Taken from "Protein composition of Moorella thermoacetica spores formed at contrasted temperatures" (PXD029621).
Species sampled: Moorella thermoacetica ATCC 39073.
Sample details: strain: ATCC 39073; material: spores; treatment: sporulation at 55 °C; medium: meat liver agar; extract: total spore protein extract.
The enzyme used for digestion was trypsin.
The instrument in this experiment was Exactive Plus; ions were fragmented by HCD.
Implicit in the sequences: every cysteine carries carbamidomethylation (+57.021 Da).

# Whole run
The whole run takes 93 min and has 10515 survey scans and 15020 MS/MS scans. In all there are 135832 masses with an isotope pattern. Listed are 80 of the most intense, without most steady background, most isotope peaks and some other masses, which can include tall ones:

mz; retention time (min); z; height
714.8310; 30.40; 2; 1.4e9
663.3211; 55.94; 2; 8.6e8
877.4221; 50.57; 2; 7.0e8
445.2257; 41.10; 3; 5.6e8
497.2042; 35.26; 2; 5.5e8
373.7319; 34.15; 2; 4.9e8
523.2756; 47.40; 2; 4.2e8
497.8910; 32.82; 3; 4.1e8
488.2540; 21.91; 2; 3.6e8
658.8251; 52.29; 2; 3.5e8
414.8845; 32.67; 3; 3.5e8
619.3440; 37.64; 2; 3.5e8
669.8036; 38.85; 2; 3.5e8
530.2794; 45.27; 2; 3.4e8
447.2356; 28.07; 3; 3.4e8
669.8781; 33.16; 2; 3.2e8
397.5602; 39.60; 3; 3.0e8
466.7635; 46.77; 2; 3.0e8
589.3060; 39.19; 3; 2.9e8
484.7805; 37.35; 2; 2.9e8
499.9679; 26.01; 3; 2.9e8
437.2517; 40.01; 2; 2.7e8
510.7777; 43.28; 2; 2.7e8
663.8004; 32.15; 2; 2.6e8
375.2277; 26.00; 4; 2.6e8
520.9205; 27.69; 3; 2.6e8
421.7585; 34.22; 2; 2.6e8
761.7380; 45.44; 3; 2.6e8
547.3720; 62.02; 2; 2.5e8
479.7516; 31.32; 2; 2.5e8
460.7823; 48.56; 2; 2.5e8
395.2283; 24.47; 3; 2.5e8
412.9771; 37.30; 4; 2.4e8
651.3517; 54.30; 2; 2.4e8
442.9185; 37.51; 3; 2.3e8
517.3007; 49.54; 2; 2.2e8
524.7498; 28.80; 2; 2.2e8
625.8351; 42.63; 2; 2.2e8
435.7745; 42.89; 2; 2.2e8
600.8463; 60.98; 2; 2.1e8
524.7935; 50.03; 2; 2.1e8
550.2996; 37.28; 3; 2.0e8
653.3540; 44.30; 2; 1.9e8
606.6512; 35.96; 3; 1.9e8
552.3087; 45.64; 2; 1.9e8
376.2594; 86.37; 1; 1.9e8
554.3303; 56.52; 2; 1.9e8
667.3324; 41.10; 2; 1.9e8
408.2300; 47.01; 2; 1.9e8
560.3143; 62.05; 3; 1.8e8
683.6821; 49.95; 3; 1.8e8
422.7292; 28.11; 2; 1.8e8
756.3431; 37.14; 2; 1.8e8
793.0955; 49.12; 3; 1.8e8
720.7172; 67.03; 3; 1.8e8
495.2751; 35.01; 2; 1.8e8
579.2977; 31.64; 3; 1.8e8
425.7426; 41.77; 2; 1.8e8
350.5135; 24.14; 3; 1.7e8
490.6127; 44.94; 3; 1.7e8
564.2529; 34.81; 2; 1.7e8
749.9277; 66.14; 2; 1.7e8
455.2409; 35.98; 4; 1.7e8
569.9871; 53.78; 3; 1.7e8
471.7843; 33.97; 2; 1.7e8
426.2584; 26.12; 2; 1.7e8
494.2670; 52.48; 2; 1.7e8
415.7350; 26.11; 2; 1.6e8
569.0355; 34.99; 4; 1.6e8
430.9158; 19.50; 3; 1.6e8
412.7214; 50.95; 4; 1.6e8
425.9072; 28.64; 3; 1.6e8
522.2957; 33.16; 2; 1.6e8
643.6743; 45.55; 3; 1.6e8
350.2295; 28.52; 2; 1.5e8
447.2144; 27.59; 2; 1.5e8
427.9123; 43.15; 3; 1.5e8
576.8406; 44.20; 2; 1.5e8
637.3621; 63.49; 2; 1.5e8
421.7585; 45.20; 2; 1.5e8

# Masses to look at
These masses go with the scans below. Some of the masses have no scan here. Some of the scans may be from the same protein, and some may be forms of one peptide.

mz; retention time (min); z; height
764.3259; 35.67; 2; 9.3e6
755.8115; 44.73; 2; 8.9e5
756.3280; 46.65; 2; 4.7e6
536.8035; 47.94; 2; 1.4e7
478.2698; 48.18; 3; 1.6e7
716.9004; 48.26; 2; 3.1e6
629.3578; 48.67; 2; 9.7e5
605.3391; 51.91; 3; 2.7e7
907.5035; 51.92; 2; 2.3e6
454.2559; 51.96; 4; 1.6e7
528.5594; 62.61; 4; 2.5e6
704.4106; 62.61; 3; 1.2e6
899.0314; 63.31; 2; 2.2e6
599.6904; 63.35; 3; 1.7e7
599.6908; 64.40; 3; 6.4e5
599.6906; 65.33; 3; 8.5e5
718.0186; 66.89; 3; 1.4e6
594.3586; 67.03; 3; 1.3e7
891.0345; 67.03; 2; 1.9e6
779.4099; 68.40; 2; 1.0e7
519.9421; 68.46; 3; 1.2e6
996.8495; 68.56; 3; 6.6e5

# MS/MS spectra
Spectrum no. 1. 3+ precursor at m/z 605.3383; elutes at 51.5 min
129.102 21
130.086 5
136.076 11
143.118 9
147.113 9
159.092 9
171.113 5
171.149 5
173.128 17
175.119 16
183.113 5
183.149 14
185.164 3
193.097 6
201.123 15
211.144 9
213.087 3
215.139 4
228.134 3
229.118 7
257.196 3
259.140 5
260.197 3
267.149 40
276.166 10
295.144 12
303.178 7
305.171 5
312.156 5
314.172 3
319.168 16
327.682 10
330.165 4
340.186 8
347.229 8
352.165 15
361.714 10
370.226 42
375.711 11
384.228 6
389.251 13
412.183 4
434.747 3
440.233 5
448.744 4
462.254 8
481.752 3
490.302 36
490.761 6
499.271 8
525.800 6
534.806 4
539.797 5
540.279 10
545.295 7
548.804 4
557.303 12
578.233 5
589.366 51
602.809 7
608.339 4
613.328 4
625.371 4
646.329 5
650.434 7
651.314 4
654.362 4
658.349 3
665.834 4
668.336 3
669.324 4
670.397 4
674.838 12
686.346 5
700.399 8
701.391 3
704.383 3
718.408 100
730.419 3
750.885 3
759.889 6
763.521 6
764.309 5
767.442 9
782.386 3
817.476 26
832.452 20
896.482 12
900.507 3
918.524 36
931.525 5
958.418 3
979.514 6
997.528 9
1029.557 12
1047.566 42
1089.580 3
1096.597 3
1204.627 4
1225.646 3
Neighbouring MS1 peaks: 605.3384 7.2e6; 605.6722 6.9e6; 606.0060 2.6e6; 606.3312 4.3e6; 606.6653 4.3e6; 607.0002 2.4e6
Peak labels: {"129.102": "b2++", "173.128": "int TV-CO", "175.119": "y1+", "183.113": "int TV-H2O", "183.149": "int PL-CO", "201.123": "int TV", "211.144": "int PL", "215.139": "int TL", "229.118": "int VE", "257.196": "b2+", "259.140": "y2-NH3+", "276.166": "y2+", "312.156": "int ETV-H2O", "319.168": "b6-NH3++", "327.682": "b6++", "330.165": "int ETV", "340.186": "int PLE", "375.711": "b7-NH3++", "384.228": "b7++", "389.251": "y3+", "440.233": "b8-NH3++", "448.744": "b8++", "490.302": "y4+", "499.271": "b9++", "539.797": "b10-H2O++", "540.279": "b5-NH3+", "548.804": "b10++", "557.303": "b5+", "589.366": "y5+", "613.328": "b11++", "654.362": "b6+", "700.399": "y6-H2O+", "704.383": "b13-H2O++", "718.408": "y6+", "767.442": "b7+", "817.476": "y7+", "896.482": "b8+", "900.507": "y8-H2O+", "918.524": "y8+", "979.514": "b9-H2O+", "997.528": "b9+", "1029.557": "y9-H2O+", "1047.566": "y9+", "1096.597": "b10+", "1225.646": "b11+"}
Ranking:
1) KKEGNPLETVEVTLTR 99%
Protein: Zinc-finger protein (Moth_1192, Q2RJ83)

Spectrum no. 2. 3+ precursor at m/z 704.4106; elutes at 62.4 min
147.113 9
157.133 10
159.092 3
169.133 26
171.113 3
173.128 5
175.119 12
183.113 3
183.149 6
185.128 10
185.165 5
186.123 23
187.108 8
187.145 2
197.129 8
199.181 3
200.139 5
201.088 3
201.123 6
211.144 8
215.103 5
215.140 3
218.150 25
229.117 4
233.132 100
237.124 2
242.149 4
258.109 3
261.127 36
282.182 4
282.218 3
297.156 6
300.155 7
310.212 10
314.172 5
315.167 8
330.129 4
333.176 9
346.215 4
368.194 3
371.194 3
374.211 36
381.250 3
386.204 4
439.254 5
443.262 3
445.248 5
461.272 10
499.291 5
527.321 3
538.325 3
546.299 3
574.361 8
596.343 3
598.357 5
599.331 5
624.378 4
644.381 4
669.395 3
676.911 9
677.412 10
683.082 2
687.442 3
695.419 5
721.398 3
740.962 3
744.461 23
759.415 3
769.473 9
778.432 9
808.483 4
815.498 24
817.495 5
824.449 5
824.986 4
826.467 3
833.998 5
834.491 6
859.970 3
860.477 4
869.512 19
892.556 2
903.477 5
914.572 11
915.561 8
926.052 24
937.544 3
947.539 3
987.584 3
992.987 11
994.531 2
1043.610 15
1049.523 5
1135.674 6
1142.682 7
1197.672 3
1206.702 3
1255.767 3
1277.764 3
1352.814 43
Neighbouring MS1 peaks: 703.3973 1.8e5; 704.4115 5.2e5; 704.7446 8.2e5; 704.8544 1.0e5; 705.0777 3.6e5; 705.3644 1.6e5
Peak labels: {"147.113": "y1+", "157.133": "int IA-CO", "171.113": "int VA", "183.149": "int PL-CO", "185.128": "int IA", "186.123": "int GK", "197.129": "b2-CH4SO+", "200.139": "y2-H2O+", "201.088": "int AE", "201.123": "y2-NH3+", "211.144": "int PL", "218.150": "y2+", "229.117": "int VE", "233.132": "a2+", "242.149": "int AGL", "258.109": "int AEG", "261.127": "b2+", "300.155": "int EVA", "310.212": "b3-CH4SO+", "314.172": "int IAE", "315.167": "y3-H2O+", "333.176": "y3+", "346.215": "a3+", "371.194": "int IAEG", "374.211": "b3+", "381.250": "b4-CH4SO+", "386.204": "int AEGK", "439.254": "int PLVE", "443.262": "y4-H2O+", "445.248": "b4+", "461.272": "y4+", "538.325": "int PLVEV", "574.361": "y5+", "599.331": "b11++", "676.911": "y13++", "677.412": "y13++ 13C", "683.082": "p-CH4SO+++", "687.442": "y6+", "740.962": "y14++", "744.461": "y7+", "759.415": "b7+", "769.473": "y15++", "815.498": "y8+", "824.986": "y16-H2O++", "833.998": "y16++", "869.512": "y17++", "914.572": "y9+", "926.052": "y18++", "947.539": "b18++", "1043.610": "y10+", "1142.682": "y11+", "1255.767": "y12+", "1352.814": "y13+"}
Ranking:
1) M(ox)IIAEGKPLVEVAGLIKDAK 99%
Protein: Zinc-finger protein (Moth_1192, Q2RJ83)

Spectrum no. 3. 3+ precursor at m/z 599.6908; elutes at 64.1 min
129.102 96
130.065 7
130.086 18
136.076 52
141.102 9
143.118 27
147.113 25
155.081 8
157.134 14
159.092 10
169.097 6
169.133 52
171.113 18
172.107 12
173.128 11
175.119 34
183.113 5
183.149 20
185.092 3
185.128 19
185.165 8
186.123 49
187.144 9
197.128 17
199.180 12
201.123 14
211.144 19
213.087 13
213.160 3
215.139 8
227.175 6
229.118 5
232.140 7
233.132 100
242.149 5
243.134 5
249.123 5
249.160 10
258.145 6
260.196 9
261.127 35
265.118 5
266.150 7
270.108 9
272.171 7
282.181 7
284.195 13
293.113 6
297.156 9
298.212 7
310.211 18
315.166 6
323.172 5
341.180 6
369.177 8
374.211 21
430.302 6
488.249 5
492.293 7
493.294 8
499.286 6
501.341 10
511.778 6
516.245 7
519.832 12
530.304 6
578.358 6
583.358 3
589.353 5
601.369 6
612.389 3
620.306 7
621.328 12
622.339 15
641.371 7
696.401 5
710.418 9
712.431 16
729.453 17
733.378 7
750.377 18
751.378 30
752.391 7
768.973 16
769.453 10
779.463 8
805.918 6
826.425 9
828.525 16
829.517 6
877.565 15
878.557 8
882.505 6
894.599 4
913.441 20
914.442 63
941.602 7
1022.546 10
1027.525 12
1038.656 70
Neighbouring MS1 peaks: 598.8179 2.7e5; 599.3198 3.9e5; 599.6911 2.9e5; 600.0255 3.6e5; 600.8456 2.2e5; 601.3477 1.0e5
Relative to scan 2, this peptide measures about 314.16 Da lighter. Shared peaks include that scan's b2+, b3+ and y1+. Moved by the same mass: that scan's y5+ to 260.196 (y2+ here), y7+ to 430.302 (y4+ here), y8+ to 501.341 (y5+ here), y10+ to 729.453 (y7+ here), y11+ to 828.525 (y8+ here).
Peak labels: {"129.102": "y1-H2O+", "130.086": "y1-NH3+", "147.113": "y1+", "187.144": "y3++", "197.128": "b2-CH4SO+", "233.132": "a2+", "242.149": "int AGL", "260.196": "y2+", "261.127": "b2+", "284.195": "int GLI", "297.156": "int EGK-H2O", "298.212": "int IIA", "310.211": "b3-CH4SO+", "315.166": "int EGK", "374.211": "b3+", "430.302": "y4+", "501.341": "y5+", "519.832": "y10++", "578.358": "p-CH4SO+++", "612.389": "y12++", "712.431": "y14++", "729.453": "y7+", "768.973": "y15++", "828.525": "y8+", "941.602": "y9+", "1038.656": "y10+"}
Ranking:
1) M(ox)IIAEGKPLVEVAGLIK 99%
Protein: Zinc-finger protein (Moth_1192, Q2RJ83)

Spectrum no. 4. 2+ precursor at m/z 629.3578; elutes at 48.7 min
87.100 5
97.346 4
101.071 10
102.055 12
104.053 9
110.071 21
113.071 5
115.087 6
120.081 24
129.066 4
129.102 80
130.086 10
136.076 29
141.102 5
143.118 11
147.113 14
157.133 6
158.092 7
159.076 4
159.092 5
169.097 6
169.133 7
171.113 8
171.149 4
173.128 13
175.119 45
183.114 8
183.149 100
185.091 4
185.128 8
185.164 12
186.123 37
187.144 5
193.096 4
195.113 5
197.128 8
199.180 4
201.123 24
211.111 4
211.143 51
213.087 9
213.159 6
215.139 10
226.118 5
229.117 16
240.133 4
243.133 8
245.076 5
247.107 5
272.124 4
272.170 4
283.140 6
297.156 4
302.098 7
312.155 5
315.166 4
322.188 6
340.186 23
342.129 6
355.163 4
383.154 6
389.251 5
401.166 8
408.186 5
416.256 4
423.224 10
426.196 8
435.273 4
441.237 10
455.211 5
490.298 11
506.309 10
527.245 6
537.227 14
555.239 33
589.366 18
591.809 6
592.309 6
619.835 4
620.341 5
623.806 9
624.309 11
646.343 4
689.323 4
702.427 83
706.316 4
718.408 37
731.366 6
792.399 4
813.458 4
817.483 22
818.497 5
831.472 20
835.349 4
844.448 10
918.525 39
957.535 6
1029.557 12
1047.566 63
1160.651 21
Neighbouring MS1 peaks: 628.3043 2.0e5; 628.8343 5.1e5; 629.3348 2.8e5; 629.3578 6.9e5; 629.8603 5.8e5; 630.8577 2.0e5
Against scan 1, this peptide measures about 556.29 Da lighter. Shared peaks include scan 1's y1+, y3+, y4+, y5+, y6+, y7+, y8+ and y9+. Moved by the same mass: that scan's b7+ to 211.143 (b2+ here), b8+ to 340.186 (b3+ here), b9+ to 441.237 (b4+ here).
Peak labels: {"102.055": "immonium E", "158.092": "y1-NH3+", "175.119": "y1+", "183.149": "a2+", "211.143": "b2+", "340.186": "b3+", "389.251": "y3+", "423.224": "b4-H2O+", "441.237": "b4+", "490.298": "y4+", "589.366": "y5+", "718.408": "y6+", "817.483": "y7+", "918.525": "y8+", "1029.557": "y9-H2O+", "1047.566": "y9+", "1160.651": "y10+"}
Ranking:
1) PLETVEVTLTR 99%
Protein: Zinc-finger protein (Moth_1192, Q2RJ83)

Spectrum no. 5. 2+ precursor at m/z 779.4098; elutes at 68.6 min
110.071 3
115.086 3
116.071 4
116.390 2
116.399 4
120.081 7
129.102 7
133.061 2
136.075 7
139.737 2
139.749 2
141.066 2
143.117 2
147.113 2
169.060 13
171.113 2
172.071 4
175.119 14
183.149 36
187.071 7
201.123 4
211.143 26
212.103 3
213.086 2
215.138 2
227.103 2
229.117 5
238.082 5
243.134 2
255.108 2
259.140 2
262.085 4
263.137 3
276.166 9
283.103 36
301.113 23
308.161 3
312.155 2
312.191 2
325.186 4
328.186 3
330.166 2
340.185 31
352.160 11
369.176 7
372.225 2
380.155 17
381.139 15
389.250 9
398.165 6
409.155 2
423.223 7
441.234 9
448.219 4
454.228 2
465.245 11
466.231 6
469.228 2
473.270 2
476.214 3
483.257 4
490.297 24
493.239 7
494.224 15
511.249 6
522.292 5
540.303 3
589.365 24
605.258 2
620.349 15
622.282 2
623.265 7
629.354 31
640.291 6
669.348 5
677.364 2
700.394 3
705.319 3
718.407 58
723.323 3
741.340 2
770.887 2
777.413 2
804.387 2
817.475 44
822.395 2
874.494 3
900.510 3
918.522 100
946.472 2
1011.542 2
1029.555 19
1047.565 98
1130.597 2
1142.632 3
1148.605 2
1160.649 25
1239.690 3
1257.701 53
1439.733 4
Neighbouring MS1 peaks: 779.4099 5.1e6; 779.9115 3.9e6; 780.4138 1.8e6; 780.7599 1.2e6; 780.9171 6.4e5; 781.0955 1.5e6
Compared with scan 1, this peptide measures about 256.19 Da lighter. Shared peaks include that scan's y2+, y3+, y4+, y5+, y6+, y7+, y8+ and y9+. Moved by the same mass: scan 1's b5+ to 301.113 (b3+ here), b6+ to 398.165 (b4+ here), b7+ to 511.249 (b5+ here), b8+ to 640.291 (b6+ here), b9+ to 741.340 (b7+ here).
Peak labels: {"169.060": "b2-H2O+", "172.071": "int GN", "175.119": "y1+", "183.149": "int PL-CO", "187.071": "b2+", "201.123": "int TV", "211.143": "int PL", "212.103": "int NP", "215.138": "int TL", "229.117": "int VE", "243.134": "int LE", "259.140": "y2-NH3+", "276.166": "y2+", "283.103": "b3-H2O+", "301.113": "b3+", "312.155": "int ETV-H2O", "325.186": "int NPL", "328.186": "int VEV", "330.166": "int ETV", "340.185": "int PLE", "372.225": "y3-NH3+", "380.155": "b4-H2O+", "381.139": "b4-NH3+", "389.250": "y3+", "398.165": "b4+", "441.234": "int PLET", "454.228": "int NPLE", "473.270": "y4-NH3+", "483.257": "a5+", "490.297": "y4+", "493.239": "b5-H2O+", "494.224": "b5-NH3+", "511.249": "b5+", "540.303": "int PLETV", "589.365": "y5+", "620.349": "y11-H2O++", "622.282": "b6-H2O+", "623.265": "b6-NH3+", "629.354": "y11++", "640.291": "b6+", "669.348": "int PLETVE", "677.364": "y12-H2O++", "700.394": "y6-H2O+", "718.407": "y6+", "723.323": "b7-H2O+", "741.340": "b7+", "770.887": "p-NH3++", "817.475": "y7+", "822.395": "b8-H2O+", "900.510": "y8-H2O+", "918.522": "y8+", "1029.555": "y9-H2O+", "1047.565": "y9+", "1142.632": "y10-H2O+", "1160.649": "y10+", "1239.690": "y11-H2O+", "1257.701": "y11+"}
Ranking:
1) EGNPLETVEVTLTR 99%
Protein: Zinc-finger protein (Moth_1192, Q2RJ83)

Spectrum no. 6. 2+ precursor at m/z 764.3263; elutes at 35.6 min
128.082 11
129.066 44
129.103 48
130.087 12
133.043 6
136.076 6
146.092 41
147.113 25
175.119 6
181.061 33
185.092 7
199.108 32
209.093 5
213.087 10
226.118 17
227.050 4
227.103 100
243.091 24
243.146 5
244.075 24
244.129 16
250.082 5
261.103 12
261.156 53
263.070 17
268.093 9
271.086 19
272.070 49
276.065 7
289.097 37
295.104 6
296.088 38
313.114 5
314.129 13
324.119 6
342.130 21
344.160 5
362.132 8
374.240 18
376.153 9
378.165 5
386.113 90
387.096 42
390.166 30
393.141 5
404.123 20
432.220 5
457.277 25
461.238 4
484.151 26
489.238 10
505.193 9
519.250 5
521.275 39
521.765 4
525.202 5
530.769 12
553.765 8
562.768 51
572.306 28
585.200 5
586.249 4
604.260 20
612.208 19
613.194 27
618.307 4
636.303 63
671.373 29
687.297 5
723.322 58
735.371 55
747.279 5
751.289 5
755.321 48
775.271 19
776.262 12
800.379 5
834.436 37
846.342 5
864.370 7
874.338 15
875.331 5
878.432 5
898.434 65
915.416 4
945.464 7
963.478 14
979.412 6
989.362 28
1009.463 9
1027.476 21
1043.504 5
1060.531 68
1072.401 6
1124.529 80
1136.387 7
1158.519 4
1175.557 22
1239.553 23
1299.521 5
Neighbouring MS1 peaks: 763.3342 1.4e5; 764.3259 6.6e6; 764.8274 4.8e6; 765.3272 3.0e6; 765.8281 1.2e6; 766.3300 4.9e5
Peak labels: {"129.103": "y1-H2O+", "130.087": "y1-NH3+", "133.043": "immonium C(cam)", "136.076": "immonium Y", "147.113": "y1+", "185.092": "int DP-CO", "199.108": "int PE-CO", "209.093": "int PE-H2O", "213.087": "int DP", "227.103": "int PE", "243.146": "y2-H2O+", "244.129": "y2-NH3+", "261.103": "a2+", "261.156": "y2+", "263.070": "int DM(ox)", "271.086": "b2-H2O+", "272.070": "b2-NH3+", "276.065": "int CD", "289.097": "b2+", "324.119": "int DPE-H2O", "342.130": "int DPE", "374.240": "y3+", "376.153": "int DM(ox)L", "378.165": "int YVD", "386.113": "b3-H2O+", "387.096": "b3-NH3+", "390.166": "int PEY", "404.123": "b3+", "457.277": "y4-CH4SO+", "484.151": "b4-NH3+", "489.238": "int PEYV", "505.193": "int DPEY", "521.275": "y4+", "525.202": "int YVDM(ox)", "530.769": "y9-CH4SO++", "553.765": "y9-H2O++", "562.768": "y9++", "572.306": "y5-CH4SO+", "604.260": "int PEYVD", "612.208": "b5-H2O+", "613.194": "b5-NH3+", "636.303": "y5+", "671.373": "y6-CH4SO+", "735.371": "y6+", "755.321": "p-H2O++", "775.271": "b6-H2O+", "776.262": "b6-NH3+", "834.436": "y7-CH4SO+", "874.338": "b7-H2O+", "875.331": "b7-NH3+", "898.434": "y7+", "963.478": "y8-CH4SO+", "989.362": "b8-H2O+", "1009.463": "y8-H2O+", "1027.476": "y8+", "1060.531": "y9-CH4SO+", "1124.529": "y9+", "1175.557": "y10-CH4SO+", "1239.553": "y10+"}
Ranking:
1) QCDPEYVDM(ox)LNK 99%
Protein: Zinc-finger protein (Moth_1192, Q2RJ83)

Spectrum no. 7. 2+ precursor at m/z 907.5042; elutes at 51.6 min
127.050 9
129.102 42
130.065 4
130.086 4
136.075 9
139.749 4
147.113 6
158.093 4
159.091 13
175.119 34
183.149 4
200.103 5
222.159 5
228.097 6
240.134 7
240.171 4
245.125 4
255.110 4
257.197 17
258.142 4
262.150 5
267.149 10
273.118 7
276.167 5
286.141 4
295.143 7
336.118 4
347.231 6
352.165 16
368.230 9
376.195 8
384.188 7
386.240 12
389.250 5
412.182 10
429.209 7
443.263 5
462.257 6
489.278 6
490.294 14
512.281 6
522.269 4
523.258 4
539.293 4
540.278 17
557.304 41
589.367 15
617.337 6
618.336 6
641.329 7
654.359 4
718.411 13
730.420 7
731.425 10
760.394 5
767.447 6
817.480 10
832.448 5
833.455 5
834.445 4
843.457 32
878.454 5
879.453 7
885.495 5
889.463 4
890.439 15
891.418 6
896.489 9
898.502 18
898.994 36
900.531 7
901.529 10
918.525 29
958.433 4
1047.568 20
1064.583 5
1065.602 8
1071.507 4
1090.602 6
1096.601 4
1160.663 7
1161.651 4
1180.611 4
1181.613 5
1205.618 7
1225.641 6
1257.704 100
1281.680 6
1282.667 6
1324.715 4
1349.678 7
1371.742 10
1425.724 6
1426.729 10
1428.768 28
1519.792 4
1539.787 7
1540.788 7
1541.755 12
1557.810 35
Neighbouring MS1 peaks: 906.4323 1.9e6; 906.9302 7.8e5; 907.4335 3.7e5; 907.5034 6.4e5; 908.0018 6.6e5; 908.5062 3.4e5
Same neutral mass as scan 1, in a different charge state and at about the same time. Shared peaks include that scan's y2+, y3+, y4+, y5+, y6+, y7+, y8+ and y9+.
Peak labels: {"158.093": "y1-NH3+", "175.119": "y1+", "240.171": "b2-NH3+", "257.197": "b2+", "276.167": "y2+", "368.230": "b3-H2O+", "386.240": "b3+", "389.250": "y3+", "429.209": "int KEGN", "443.263": "b4+", "490.294": "y4+", "539.293": "b5-H2O+", "540.278": "b5-NH3+", "557.304": "b5+", "589.367": "y5+", "654.359": "b6+", "718.411": "y6+", "767.447": "b7+", "817.480": "y7+", "834.445": "y15-H2O++", "843.457": "y15++", "879.453": "b8-NH3+", "896.489": "b8+", "898.502": "p-H2O++", "898.994": "p-NH3++", "918.525": "y8+", "1047.568": "y9+", "1096.601": "b10+", "1160.663": "y10+", "1225.641": "b11+", "1257.704": "y11+", "1324.715": "b12+", "1371.742": "y12+", "1428.768": "y13+", "1539.787": "y14-H2O+", "1540.788": "y14-NH3+", "1557.810": "y14+"}
Ranking:
1) KKEGNPLETVEVTLTR 99%
Protein: Zinc-finger protein (Moth_1192, Q2RJ83)

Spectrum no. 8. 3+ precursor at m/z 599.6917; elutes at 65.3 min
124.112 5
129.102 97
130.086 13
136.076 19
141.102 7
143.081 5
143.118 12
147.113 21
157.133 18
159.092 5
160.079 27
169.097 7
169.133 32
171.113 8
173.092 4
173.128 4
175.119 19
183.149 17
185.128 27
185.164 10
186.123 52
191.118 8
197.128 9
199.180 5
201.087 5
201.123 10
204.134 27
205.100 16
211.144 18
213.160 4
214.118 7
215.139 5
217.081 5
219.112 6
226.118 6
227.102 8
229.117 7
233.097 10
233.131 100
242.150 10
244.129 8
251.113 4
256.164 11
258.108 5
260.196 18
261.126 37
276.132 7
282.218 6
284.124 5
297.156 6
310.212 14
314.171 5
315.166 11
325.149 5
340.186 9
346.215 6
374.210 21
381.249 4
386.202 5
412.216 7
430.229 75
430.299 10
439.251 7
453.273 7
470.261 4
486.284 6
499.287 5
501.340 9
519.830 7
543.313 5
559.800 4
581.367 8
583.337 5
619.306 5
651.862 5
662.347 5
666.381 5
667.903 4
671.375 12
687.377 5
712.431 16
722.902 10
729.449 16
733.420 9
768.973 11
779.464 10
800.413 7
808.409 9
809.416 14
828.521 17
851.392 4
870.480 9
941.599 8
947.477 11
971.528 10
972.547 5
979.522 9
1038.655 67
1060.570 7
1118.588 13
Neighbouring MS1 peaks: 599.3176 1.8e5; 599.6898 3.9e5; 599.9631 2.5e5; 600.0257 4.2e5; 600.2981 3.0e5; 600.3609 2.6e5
The same precursor as scan 3. The peaks in common include that scan's y5+, y7+, y8+, y9+, y10+, y10++, y14++ and y15++.
Peak labels: {"129.102": "y1-H2O+", "130.086": "y1-NH3+", "147.113": "y1+", "197.128": "b2-CH4SO+", "233.131": "a2+", "242.150": "int AGL", "258.108": "int AEG", "260.196": "y2+", "261.126": "b2+", "297.156": "int EGK-H2O", "310.212": "b3-CH4SO+", "314.171": "int IAE", "315.166": "int EGK", "346.215": "a3+", "374.210": "b3+", "381.249": "b4-CH4SO+", "386.202": "int AEGK", "412.216": "int EGKP", "430.299": "y4+", "439.251": "int PLVE", "501.340": "y5+", "519.830": "y10++", "667.903": "y13-H2O++", "712.431": "y14++", "729.449": "y7+", "768.973": "y15++", "828.521": "y8+", "941.599": "y9+", "1038.655": "y10+"}
Ranking:
1) M(ox)IIAEGKPLVEVAGLIK 99%
Protein: Zinc-finger protein (Moth_1192, Q2RJ83)

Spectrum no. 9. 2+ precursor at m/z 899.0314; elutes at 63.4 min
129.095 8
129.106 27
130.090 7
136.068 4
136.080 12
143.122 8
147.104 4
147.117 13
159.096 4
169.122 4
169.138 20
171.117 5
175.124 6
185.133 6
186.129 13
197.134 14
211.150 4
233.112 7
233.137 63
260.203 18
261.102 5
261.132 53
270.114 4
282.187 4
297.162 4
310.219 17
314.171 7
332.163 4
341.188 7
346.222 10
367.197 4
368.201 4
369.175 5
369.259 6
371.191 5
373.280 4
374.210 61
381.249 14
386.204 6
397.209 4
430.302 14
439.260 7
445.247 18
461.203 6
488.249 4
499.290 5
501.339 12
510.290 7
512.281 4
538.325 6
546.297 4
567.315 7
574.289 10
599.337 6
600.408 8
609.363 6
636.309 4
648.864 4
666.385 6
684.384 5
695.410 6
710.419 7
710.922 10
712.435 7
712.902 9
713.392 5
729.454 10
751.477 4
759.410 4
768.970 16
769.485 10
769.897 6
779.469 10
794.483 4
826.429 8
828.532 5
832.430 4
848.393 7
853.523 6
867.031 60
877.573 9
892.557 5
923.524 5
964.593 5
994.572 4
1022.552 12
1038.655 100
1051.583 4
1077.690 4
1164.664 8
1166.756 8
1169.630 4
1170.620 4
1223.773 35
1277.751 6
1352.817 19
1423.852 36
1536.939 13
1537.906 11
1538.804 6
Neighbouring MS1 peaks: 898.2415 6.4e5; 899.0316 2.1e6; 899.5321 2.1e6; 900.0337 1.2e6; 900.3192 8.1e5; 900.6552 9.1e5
The same neutral mass as scan 3, at another charge. Shared peaks include that scan's b3+, y4+, y5+, y7+, y10+, y14++ and y15++.
Peak labels: {"314.171": "int IAE", "371.191": "int IAEG", "373.280": "y3+", "374.210": "b3+", "381.249": "b4-CH4SO+", "386.204": "int AEGK", "430.302": "y4+", "445.247": "b4+", "501.339": "y5+", "510.290": "b5-CH4SO+", "538.325": "int PLVEV", "546.297": "a5+", "567.315": "b6-CH4SO+", "574.289": "b5+", "599.337": "b11++", "600.408": "y6+", "609.363": "int PLVEVA", "648.864": "b12++", "684.384": "b13++", "695.410": "b7-CH4SO+", "712.435": "y14++", "712.902": "b14++", "729.454": "y7+", "759.410": "b7+", "768.970": "y15++", "867.031": "p-CH4SO++", "1038.655": "y10+", "1051.583": "b10-NH3+", "1166.756": "y11+", "1223.773": "y12+", "1352.817": "y13+", "1423.852": "y14+", "1536.939": "y15+"}
Ranking:
1) M(ox)IIAEGKPLVEVAGLIK 99%
Protein: Zinc-finger protein (Moth_1192, Q2RJ83)

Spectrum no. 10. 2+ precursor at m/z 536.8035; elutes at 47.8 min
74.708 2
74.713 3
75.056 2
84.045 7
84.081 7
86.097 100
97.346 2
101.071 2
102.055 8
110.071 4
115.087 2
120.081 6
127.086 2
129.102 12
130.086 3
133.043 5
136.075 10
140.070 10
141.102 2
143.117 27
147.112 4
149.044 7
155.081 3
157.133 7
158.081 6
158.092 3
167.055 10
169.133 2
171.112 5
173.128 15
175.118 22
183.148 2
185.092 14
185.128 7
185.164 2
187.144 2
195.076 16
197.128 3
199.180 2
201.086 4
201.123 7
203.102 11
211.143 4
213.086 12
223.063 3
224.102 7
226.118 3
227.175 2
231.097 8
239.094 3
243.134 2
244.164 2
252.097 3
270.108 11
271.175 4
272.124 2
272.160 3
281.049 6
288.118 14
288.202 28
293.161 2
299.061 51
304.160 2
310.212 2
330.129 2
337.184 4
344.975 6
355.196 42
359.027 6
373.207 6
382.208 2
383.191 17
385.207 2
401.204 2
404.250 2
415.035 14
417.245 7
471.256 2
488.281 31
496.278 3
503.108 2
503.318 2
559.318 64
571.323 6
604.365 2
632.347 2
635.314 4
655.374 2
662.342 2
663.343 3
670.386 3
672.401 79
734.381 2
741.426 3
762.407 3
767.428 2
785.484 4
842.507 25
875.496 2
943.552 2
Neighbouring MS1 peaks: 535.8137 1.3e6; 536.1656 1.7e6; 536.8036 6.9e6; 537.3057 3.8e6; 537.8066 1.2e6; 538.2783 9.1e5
Peak labels: {"84.045": "immonium E-H2O", "86.097": "immonium L/I", "102.055": "a1+", "143.117": "int GI-CO", "157.133": "int LA-CO", "158.092": "y1-NH3+", "171.112": "int GI", "175.118": "y1+", "185.128": "int LA", "199.180": "int IL-CO", "201.086": "int AE", "203.102": "a2+", "213.086": "b2-H2O+", "227.175": "int IL", "231.097": "b2+", "243.134": "int EL", "270.108": "b3-H2O+", "271.175": "y2-NH3+", "272.124": "int AAE", "272.160": "int TGI", "288.118": "b3+", "288.202": "y2+", "373.207": "a4+", "383.191": "b4-H2O+", "385.207": "int LAAE", "401.204": "b4+", "417.245": "y3+", "471.256": "y4-NH3+", "488.281": "y4+", "496.278": "b5-H2O+", "559.318": "y5+", "655.374": "y6-NH3+", "672.401": "y6+", "785.484": "y7+", "842.507": "y8+", "943.552": "y9+"}
Ranking:
1) ETGILAAELR 99%
Protein: Zinc-finger protein (Moth_1192, Q2RJ83)

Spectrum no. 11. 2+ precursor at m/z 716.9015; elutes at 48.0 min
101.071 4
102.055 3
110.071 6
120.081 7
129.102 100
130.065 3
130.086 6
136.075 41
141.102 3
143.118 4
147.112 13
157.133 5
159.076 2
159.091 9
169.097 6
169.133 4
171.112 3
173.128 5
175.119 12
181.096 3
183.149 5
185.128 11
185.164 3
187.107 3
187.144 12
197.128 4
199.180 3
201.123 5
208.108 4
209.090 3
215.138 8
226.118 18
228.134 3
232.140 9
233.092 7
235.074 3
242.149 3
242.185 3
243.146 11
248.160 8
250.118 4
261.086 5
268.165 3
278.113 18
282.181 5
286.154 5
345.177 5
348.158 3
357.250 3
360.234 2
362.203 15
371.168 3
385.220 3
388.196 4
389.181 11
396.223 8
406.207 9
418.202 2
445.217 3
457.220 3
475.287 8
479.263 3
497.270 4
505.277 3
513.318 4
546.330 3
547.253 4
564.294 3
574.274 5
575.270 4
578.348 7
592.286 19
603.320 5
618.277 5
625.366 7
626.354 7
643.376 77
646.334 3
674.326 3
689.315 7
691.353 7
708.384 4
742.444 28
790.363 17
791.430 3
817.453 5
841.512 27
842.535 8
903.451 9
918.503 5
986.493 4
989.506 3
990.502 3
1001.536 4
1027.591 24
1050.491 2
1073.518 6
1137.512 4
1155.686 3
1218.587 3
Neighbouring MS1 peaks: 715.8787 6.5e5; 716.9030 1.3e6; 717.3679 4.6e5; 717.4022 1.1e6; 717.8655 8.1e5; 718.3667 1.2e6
Peak labels: {"129.102": "y1-H2O+", "130.086": "y1-NH3+", "136.075": "immonium Y", "141.102": "int PA-CO", "147.112": "y1+", "157.133": "int AL-CO", "159.091": "immonium W", "169.097": "int PA", "169.133": "int VP-CO", "185.128": "int AL", "197.128": "int VP", "228.134": "int LN", "243.146": "int NK", "248.160": "y2+", "250.118": "a2+", "261.086": "b2-NH3+", "268.165": "int VPA", "278.113": "b2+", "282.181": "int PAL", "286.154": "int WV", "345.177": "y3-NH3+", "362.203": "y3+", "385.220": "int WVV", "388.196": "b3-H2O+", "389.181": "b3-NH3+", "396.223": "int PALN", "406.207": "b3+", "475.287": "y4+", "497.270": "int PALNT", "513.318": "int KWVV", "564.294": "a4+", "574.274": "b4-H2O+", "578.348": "y10++", "592.286": "b4+", "625.366": "y6-H2O+", "626.354": "y6-NH3+", "643.376": "y6+", "674.326": "b5-NH3+", "691.353": "b5+", "708.384": "p-NH3++", "742.444": "y7+", "841.512": "y8+", "1027.591": "y9+", "1155.686": "y10+"}
Ranking:
1) YNKWVVPALNTK 99%
Protein: Zinc-finger protein (Moth_1192, Q2RJ83)

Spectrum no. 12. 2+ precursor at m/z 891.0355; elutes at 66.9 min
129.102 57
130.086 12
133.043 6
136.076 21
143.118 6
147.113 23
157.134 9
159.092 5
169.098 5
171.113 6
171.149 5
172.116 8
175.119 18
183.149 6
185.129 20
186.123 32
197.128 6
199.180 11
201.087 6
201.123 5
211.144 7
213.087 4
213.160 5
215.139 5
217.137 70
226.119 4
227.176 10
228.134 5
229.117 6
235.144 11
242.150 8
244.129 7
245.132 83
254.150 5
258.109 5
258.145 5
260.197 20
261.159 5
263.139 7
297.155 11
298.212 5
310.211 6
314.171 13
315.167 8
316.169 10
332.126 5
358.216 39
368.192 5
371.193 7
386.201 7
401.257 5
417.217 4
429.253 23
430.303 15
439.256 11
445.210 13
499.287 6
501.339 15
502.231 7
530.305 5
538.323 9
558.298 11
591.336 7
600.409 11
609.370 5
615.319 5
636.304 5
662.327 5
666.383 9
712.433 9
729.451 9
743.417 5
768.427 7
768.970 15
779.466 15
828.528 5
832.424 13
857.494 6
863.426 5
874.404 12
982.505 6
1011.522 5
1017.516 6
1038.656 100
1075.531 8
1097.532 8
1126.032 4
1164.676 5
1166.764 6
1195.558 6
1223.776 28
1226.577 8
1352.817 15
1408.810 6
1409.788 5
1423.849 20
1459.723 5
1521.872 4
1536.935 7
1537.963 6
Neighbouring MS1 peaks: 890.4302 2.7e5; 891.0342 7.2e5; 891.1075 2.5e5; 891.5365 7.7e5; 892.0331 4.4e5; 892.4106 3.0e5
Relative to scan 9, this peptide measures about 15.99 Da lighter. Shared peaks include that scan's y10+, y11+, y12+, y13+, y14+, y14++, y15+ and y15++. Moved by the same mass, divided by the ion's charge: scan 9's b3+ to 358.216, b4+ to 429.253, b5+ to 558.298, b7+ to 743.417, b11++ to 591.336.
Peak labels: {"129.102": "y1-H2O+", "130.086": "y1-NH3+", "143.118": "int VA-CO", "147.113": "y1+", "157.134": "int IA-CO", "171.113": "int VA", "183.149": "int PL-CO", "185.129": "int IA", "186.123": "int GK", "199.180": "int II-CO", "201.087": "int AE", "201.123": "int VE-CO", "211.144": "int PL", "213.160": "int LV", "217.137": "a2+", "227.176": "int II", "228.134": "int VAG", "229.117": "int VE", "242.150": "int AGL", "245.132": "b2+", "258.109": "int AEG", "260.197": "y2+", "297.155": "int EGK-H2O", "298.212": "int IIA", "310.211": "int PLV", "314.171": "int IAE", "315.167": "int EGK", "358.216": "b3+", "371.193": "int IAEG", "386.201": "int AEGK", "401.257": "a4+", "429.253": "b4+", "430.303": "y4+", "439.256": "int PLVE", "501.339": "y5+", "530.305": "a5+", "538.323": "int PLVEV", "558.298": "b5+", "591.336": "b11++", "600.409": "y6+", "615.319": "b6+", "712.433": "y14++", "729.451": "y7+", "743.417": "b7+", "768.970": "y15++", "828.528": "y8+", "1038.656": "y10+", "1166.764": "y11+", "1223.776": "y12+", "1352.817": "y13+", "1423.849": "y14+", "1521.872": "b15+", "1536.935": "y15+"}
Ranking:
1) MIIAEGKPLVEVAGLIK 99%
Protein: Zinc-finger protein (Moth_1192, Q2RJ83)

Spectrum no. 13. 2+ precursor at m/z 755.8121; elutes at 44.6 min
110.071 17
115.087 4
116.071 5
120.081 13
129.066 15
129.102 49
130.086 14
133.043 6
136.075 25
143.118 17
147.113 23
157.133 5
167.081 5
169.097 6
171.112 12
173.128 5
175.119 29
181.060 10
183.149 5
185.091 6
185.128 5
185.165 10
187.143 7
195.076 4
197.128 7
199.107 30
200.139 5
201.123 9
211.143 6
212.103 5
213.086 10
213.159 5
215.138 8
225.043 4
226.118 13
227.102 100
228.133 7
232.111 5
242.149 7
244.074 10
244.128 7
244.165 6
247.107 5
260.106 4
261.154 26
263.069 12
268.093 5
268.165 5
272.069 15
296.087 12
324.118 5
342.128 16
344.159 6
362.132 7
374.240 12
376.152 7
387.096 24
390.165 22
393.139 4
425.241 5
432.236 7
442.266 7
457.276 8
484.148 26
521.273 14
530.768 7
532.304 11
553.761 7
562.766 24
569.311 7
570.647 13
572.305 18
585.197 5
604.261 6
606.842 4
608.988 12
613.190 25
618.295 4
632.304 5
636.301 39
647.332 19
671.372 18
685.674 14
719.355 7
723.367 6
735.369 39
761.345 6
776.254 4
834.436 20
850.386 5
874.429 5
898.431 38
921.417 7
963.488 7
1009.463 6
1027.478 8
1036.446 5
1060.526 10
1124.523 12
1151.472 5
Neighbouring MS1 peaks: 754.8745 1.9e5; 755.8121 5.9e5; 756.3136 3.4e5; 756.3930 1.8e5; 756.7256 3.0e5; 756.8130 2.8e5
Relative to scan 6, the neutral mass is about 17.03 Da lighter. Recurring here: scan 6's y3+, y4+, y5+, y6+, y7+, y8+, y9+ and y9++. Moved by the same mass: scan 6's b2+ to 272.069, b3+ to 387.096.
Peak labels: {"129.102": "y1-H2O+", "130.086": "y1-NH3+", "133.043": "immonium C(cam)", "136.075": "immonium Y", "147.113": "y1+", "244.074": "a2+", "244.128": "y2-NH3+", "261.154": "y2+", "272.069": "b2+", "324.118": "int DPE-H2O", "342.128": "int DPE", "374.240": "y3+", "376.152": "int DM(ox)L", "387.096": "b3+", "390.165": "int PEY", "457.276": "y4-CH4SO+", "484.148": "b4+", "521.273": "y4+", "530.768": "y9-CH4SO++", "553.761": "y9-H2O++", "562.766": "y9++", "572.305": "y5-CH4SO+", "585.197": "a5+", "604.261": "int PEYVD", "613.190": "b5+", "618.295": "y5-H2O+", "636.301": "y5+", "671.372": "y6-CH4SO+", "735.369": "y6+", "776.254": "b6+", "834.436": "y7-CH4SO+", "898.431": "y7+", "1009.463": "y8-H2O+", "1027.478": "y8+", "1060.526": "y9-CH4SO+", "1124.523": "y9+"}
Ranking:
1) (pyro)-QCDPEYVDM(ox)LNK 99%
Protein: Zinc-finger protein (Moth_1192, Q2RJ83)

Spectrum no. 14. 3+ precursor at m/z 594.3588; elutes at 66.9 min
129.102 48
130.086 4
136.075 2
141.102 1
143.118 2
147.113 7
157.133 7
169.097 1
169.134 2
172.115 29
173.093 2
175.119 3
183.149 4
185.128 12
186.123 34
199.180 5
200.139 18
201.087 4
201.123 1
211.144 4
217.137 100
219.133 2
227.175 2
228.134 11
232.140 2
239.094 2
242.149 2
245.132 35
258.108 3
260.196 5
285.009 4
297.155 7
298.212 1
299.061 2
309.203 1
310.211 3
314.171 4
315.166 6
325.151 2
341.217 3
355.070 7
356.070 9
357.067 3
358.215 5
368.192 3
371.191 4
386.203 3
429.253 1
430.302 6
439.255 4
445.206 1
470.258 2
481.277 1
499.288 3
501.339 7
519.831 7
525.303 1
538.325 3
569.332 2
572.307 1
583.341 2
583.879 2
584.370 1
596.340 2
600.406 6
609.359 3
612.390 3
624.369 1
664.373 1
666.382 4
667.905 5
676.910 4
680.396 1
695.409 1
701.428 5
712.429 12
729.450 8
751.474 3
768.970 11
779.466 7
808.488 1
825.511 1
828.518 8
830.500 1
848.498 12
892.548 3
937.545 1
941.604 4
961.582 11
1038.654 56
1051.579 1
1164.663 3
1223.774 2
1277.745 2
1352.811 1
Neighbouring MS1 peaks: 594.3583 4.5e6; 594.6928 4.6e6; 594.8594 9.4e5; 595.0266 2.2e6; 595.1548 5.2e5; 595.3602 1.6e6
Same neutral mass as scan 12, in a different charge state and at about the same time. Shared peaks include that scan's y6+, y7+, y8+, y10+, y12+, y13+, y14++ and y15++.
Peak labels: {"129.102": "y1-H2O+", "130.086": "y1-NH3+", "147.113": "y1+", "157.133": "int IA-CO", "173.093": "int AE-CO", "183.149": "int PL-CO", "185.128": "int IA", "186.123": "int GK", "199.180": "int II-CO", "201.087": "int AE", "211.144": "int PL", "217.137": "a2+", "227.175": "int II", "228.134": "int VAG", "242.149": "int AGL", "245.132": "b2+", "258.108": "int AEG", "260.196": "y2+", "297.155": "int EGK-H2O", "298.212": "int IIA", "310.211": "int PLV", "314.171": "int IAE", "315.166": "int EGK", "341.217": "int VAGL", "358.215": "b3+", "371.191": "int IAEG", "386.203": "int AEGK", "429.253": "b4+", "430.302": "y4+", "439.255": "int PLVE", "501.339": "y5+", "519.831": "y10++", "538.325": "int PLVEV", "583.879": "y11++", "600.406": "y6+", "609.359": "int PLVEVA", "612.390": "y12++", "667.905": "y13-H2O++", "676.910": "y13++", "712.429": "y14++", "729.450": "y7+", "768.970": "y15++", "825.511": "y16++", "828.518": "y8+", "941.604": "y9+", "1038.654": "y10+", "1223.774": "y12+", "1352.811": "y13+"}
Ranking:
1) MIIAEGKPLVEVAGLIK 99%
Protein: Zinc-finger protein (Moth_1192, Q2RJ83)

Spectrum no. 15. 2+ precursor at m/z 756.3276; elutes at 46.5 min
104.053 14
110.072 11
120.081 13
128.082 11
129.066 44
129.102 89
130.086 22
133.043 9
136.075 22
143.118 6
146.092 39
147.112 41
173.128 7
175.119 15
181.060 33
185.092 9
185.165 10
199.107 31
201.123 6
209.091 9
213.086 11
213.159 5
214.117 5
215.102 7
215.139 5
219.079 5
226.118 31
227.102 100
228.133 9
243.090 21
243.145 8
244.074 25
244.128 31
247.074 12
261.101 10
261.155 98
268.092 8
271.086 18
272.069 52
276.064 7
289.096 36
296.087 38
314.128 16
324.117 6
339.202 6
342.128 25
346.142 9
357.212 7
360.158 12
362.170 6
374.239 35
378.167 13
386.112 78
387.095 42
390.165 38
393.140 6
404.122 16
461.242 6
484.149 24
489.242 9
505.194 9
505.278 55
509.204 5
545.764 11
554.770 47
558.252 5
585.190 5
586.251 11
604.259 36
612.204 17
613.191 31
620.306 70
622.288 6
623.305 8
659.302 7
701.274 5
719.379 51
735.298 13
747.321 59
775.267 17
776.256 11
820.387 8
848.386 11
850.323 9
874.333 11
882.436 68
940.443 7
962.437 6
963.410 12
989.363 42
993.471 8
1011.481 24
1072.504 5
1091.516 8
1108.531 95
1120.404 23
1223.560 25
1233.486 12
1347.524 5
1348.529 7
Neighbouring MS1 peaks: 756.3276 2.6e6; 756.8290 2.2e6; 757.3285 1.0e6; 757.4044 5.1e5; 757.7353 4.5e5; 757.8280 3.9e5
Compared with scan 6, this peptide measures about 16.00 Da lighter. Recurring here: that scan's b2+, b3+, y1+, y2+ and y3+. Shifted by that mass: that scan's y4+ to 505.278, y5+ to 620.306, y6+ to 719.379, y7+ to 882.436, y8+ to 1011.481.
Peak labels: {"104.053": "immonium M", "129.102": "y1-H2O+", "130.086": "y1-NH3+", "133.043": "immonium C(cam)", "136.075": "immonium Y", "147.112": "y1+", "185.092": "int DP-CO", "199.107": "int PE-CO", "209.091": "int PE-H2O", "213.086": "int DP", "215.102": "int VD", "219.079": "int DM-CO", "227.102": "int PE", "228.133": "int LN", "243.145": "y2-H2O+", "244.128": "y2-NH3+", "247.074": "int DM", "261.101": "a2+", "261.155": "y2+", "271.086": "b2-H2O+", "272.069": "b2-NH3+", "276.064": "int CD", "289.096": "b2+", "324.117": "int DPE-H2O", "342.128": "int DPE", "346.142": "int VDM", "357.212": "y3-NH3+", "360.158": "int DML", "374.239": "y3+", "378.167": "int YVD", "386.112": "b3-H2O+", "387.095": "b3-NH3+", "390.165": "int PEY", "404.122": "b3+", "484.149": "b4-NH3+", "505.194": "int DPEY", "505.278": "y4+", "509.204": "int YVDM", "545.764": "y9-H2O++", "554.770": "y9++", "604.259": "int PEYVD", "612.204": "b5-H2O+", "613.191": "b5-NH3+", "620.306": "y5+", "719.379": "y6+", "735.298": "int PEYVDM", "747.321": "p-H2O++", "775.267": "b6-H2O+", "776.256": "b6-NH3+", "874.333": "b7-H2O+", "882.436": "y7+", "989.363": "b8-H2O+", "993.471": "y8-H2O+", "1011.481": "y8+", "1108.531": "y9+", "1120.404": "b9-H2O+", "1223.560": "y10+", "1233.486": "b10-H2O+", "1347.524": "b11-H2O+", "1348.529": "b11-H2O+ 13C"}
Ranking:
1) QCDPEYVDMLNK 99%
Protein: Zinc-finger protein (Moth_1192, Q2RJ83)

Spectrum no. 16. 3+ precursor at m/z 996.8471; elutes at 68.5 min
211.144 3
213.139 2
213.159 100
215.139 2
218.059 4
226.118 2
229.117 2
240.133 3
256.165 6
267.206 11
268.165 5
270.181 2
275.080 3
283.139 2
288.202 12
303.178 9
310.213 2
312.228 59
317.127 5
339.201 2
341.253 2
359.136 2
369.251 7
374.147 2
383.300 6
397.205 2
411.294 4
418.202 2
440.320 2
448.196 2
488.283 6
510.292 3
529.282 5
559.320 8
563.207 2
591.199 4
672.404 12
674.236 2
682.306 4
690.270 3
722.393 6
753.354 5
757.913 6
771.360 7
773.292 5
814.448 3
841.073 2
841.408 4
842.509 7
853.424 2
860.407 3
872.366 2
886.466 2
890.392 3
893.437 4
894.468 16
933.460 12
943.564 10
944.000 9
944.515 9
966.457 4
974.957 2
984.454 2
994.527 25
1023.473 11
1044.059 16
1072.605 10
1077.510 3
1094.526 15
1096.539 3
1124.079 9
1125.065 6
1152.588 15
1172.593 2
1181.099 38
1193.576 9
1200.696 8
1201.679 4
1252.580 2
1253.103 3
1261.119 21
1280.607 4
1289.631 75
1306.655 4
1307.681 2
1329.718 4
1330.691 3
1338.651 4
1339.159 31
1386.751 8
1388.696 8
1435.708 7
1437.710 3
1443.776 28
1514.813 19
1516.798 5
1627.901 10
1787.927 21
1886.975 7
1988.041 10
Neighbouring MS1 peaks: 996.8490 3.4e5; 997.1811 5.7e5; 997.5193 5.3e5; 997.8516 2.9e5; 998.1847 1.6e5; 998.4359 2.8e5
Against scan 10, this peptide measures about 1915.93 Da heavier. Recurring here: that scan's y2+, y4+, y5+, y6+, y8+ and y9+.
Peak labels: {"213.159": "b2+", "218.059": "int GC", "256.165": "int VVG", "275.080": "int GCG", "288.202": "y2+", "312.228": "b3+", "317.127": "int VGC", "369.251": "int LVVG", "374.147": "int VGCG", "383.300": "a4+", "411.294": "b4+", "488.283": "y4+", "559.320": "y5+", "672.404": "y6+", "722.393": "y14++", "757.913": "y15++", "814.448": "y16++", "842.509": "y8+", "894.468": "y17++", "943.564": "y9+", "944.000": "y18++", "994.527": "y19++", "1044.059": "y20++", "1072.605": "y10+", "1124.079": "y21++", "1152.588": "y22++", "1172.593": "y23-NH3++", "1181.099": "y23++", "1200.696": "y11+", "1261.119": "y24++", "1280.607": "y25-H2O++", "1289.631": "y25++", "1339.159": "y26++", "1386.751": "y13+", "1388.696": "y27++", "1443.776": "y14+", "1514.813": "y15+", "1627.901": "y16+", "1787.927": "y17+", "1988.041": "y19+"}
Ranking:
1) VLVVGCGGCVTVCLAGGEKETGILAAELR 99%
Protein: Zinc-finger protein (Moth_1192, Q2RJ83)

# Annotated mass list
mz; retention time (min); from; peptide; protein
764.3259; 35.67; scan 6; QCDPEYVDM(ox)LNK; Zinc-finger protein (Q2RJ83)
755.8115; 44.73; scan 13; (pyro)-QCDPEYVDM(ox)LNK; Zinc-finger protein (Q2RJ83)
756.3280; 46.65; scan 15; QCDPEYVDMLNK; Zinc-finger protein (Q2RJ83)
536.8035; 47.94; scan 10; ETGILAAELR; Zinc-finger protein (Q2RJ83)
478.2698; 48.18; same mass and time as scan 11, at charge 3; YNKWVVPALNTK; Zinc-finger protein (Q2RJ83)
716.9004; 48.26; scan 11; YNKWVVPALNTK; Zinc-finger protein (Q2RJ83)
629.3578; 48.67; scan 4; PLETVEVTLTR; Zinc-finger protein (Q2RJ83)
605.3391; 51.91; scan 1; KKEGNPLETVEVTLTR; Zinc-finger protein (Q2RJ83)
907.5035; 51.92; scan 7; KKEGNPLETVEVTLTR; Zinc-finger protein (Q2RJ83)
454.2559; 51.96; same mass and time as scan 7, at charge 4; KKEGNPLETVEVTLTR; Zinc-finger protein (Q2RJ83)
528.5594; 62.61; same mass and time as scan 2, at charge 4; M(ox)IIAEGKPLVEVAGLIKDAK; Zinc-finger protein (Q2RJ83)
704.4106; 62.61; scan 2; M(ox)IIAEGKPLVEVAGLIKDAK; Zinc-finger protein (Q2RJ83)
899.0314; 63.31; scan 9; M(ox)IIAEGKPLVEVAGLIK; Zinc-finger protein (Q2RJ83)
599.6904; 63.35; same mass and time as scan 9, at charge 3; M(ox)IIAEGKPLVEVAGLIK; Zinc-finger protein (Q2RJ83)
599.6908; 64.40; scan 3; M(ox)IIAEGKPLVEVAGLIK; Zinc-finger protein (Q2RJ83)
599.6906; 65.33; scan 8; M(ox)IIAEGKPLVEVAGLIK; Zinc-finger protein (Q2RJ83)
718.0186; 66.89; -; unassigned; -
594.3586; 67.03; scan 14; MIIAEGKPLVEVAGLIK; Zinc-finger protein (Q2RJ83)
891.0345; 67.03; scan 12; MIIAEGKPLVEVAGLIK; Zinc-finger protein (Q2RJ83)
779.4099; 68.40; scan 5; EGNPLETVEVTLTR; Zinc-finger protein (Q2RJ83)
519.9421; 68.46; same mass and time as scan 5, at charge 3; EGNPLETVEVTLTR; Zinc-finger protein (Q2RJ83)
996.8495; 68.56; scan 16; VLVVGCGGCVTVCLAGGEKETGILAAELR; Zinc-finger protein (Q2RJ83)

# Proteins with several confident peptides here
- Scans 1, 2, 3, 4, 5, 6, 7, 8, 9, 10, 11, 12, 13, 14, 15 and 16: 9 peptides of Zinc-finger protein (Moth_1192, Q2RJ83). These scans cover residues 1-20, 22-50, 54-81 and 106-117 of its 224 residues.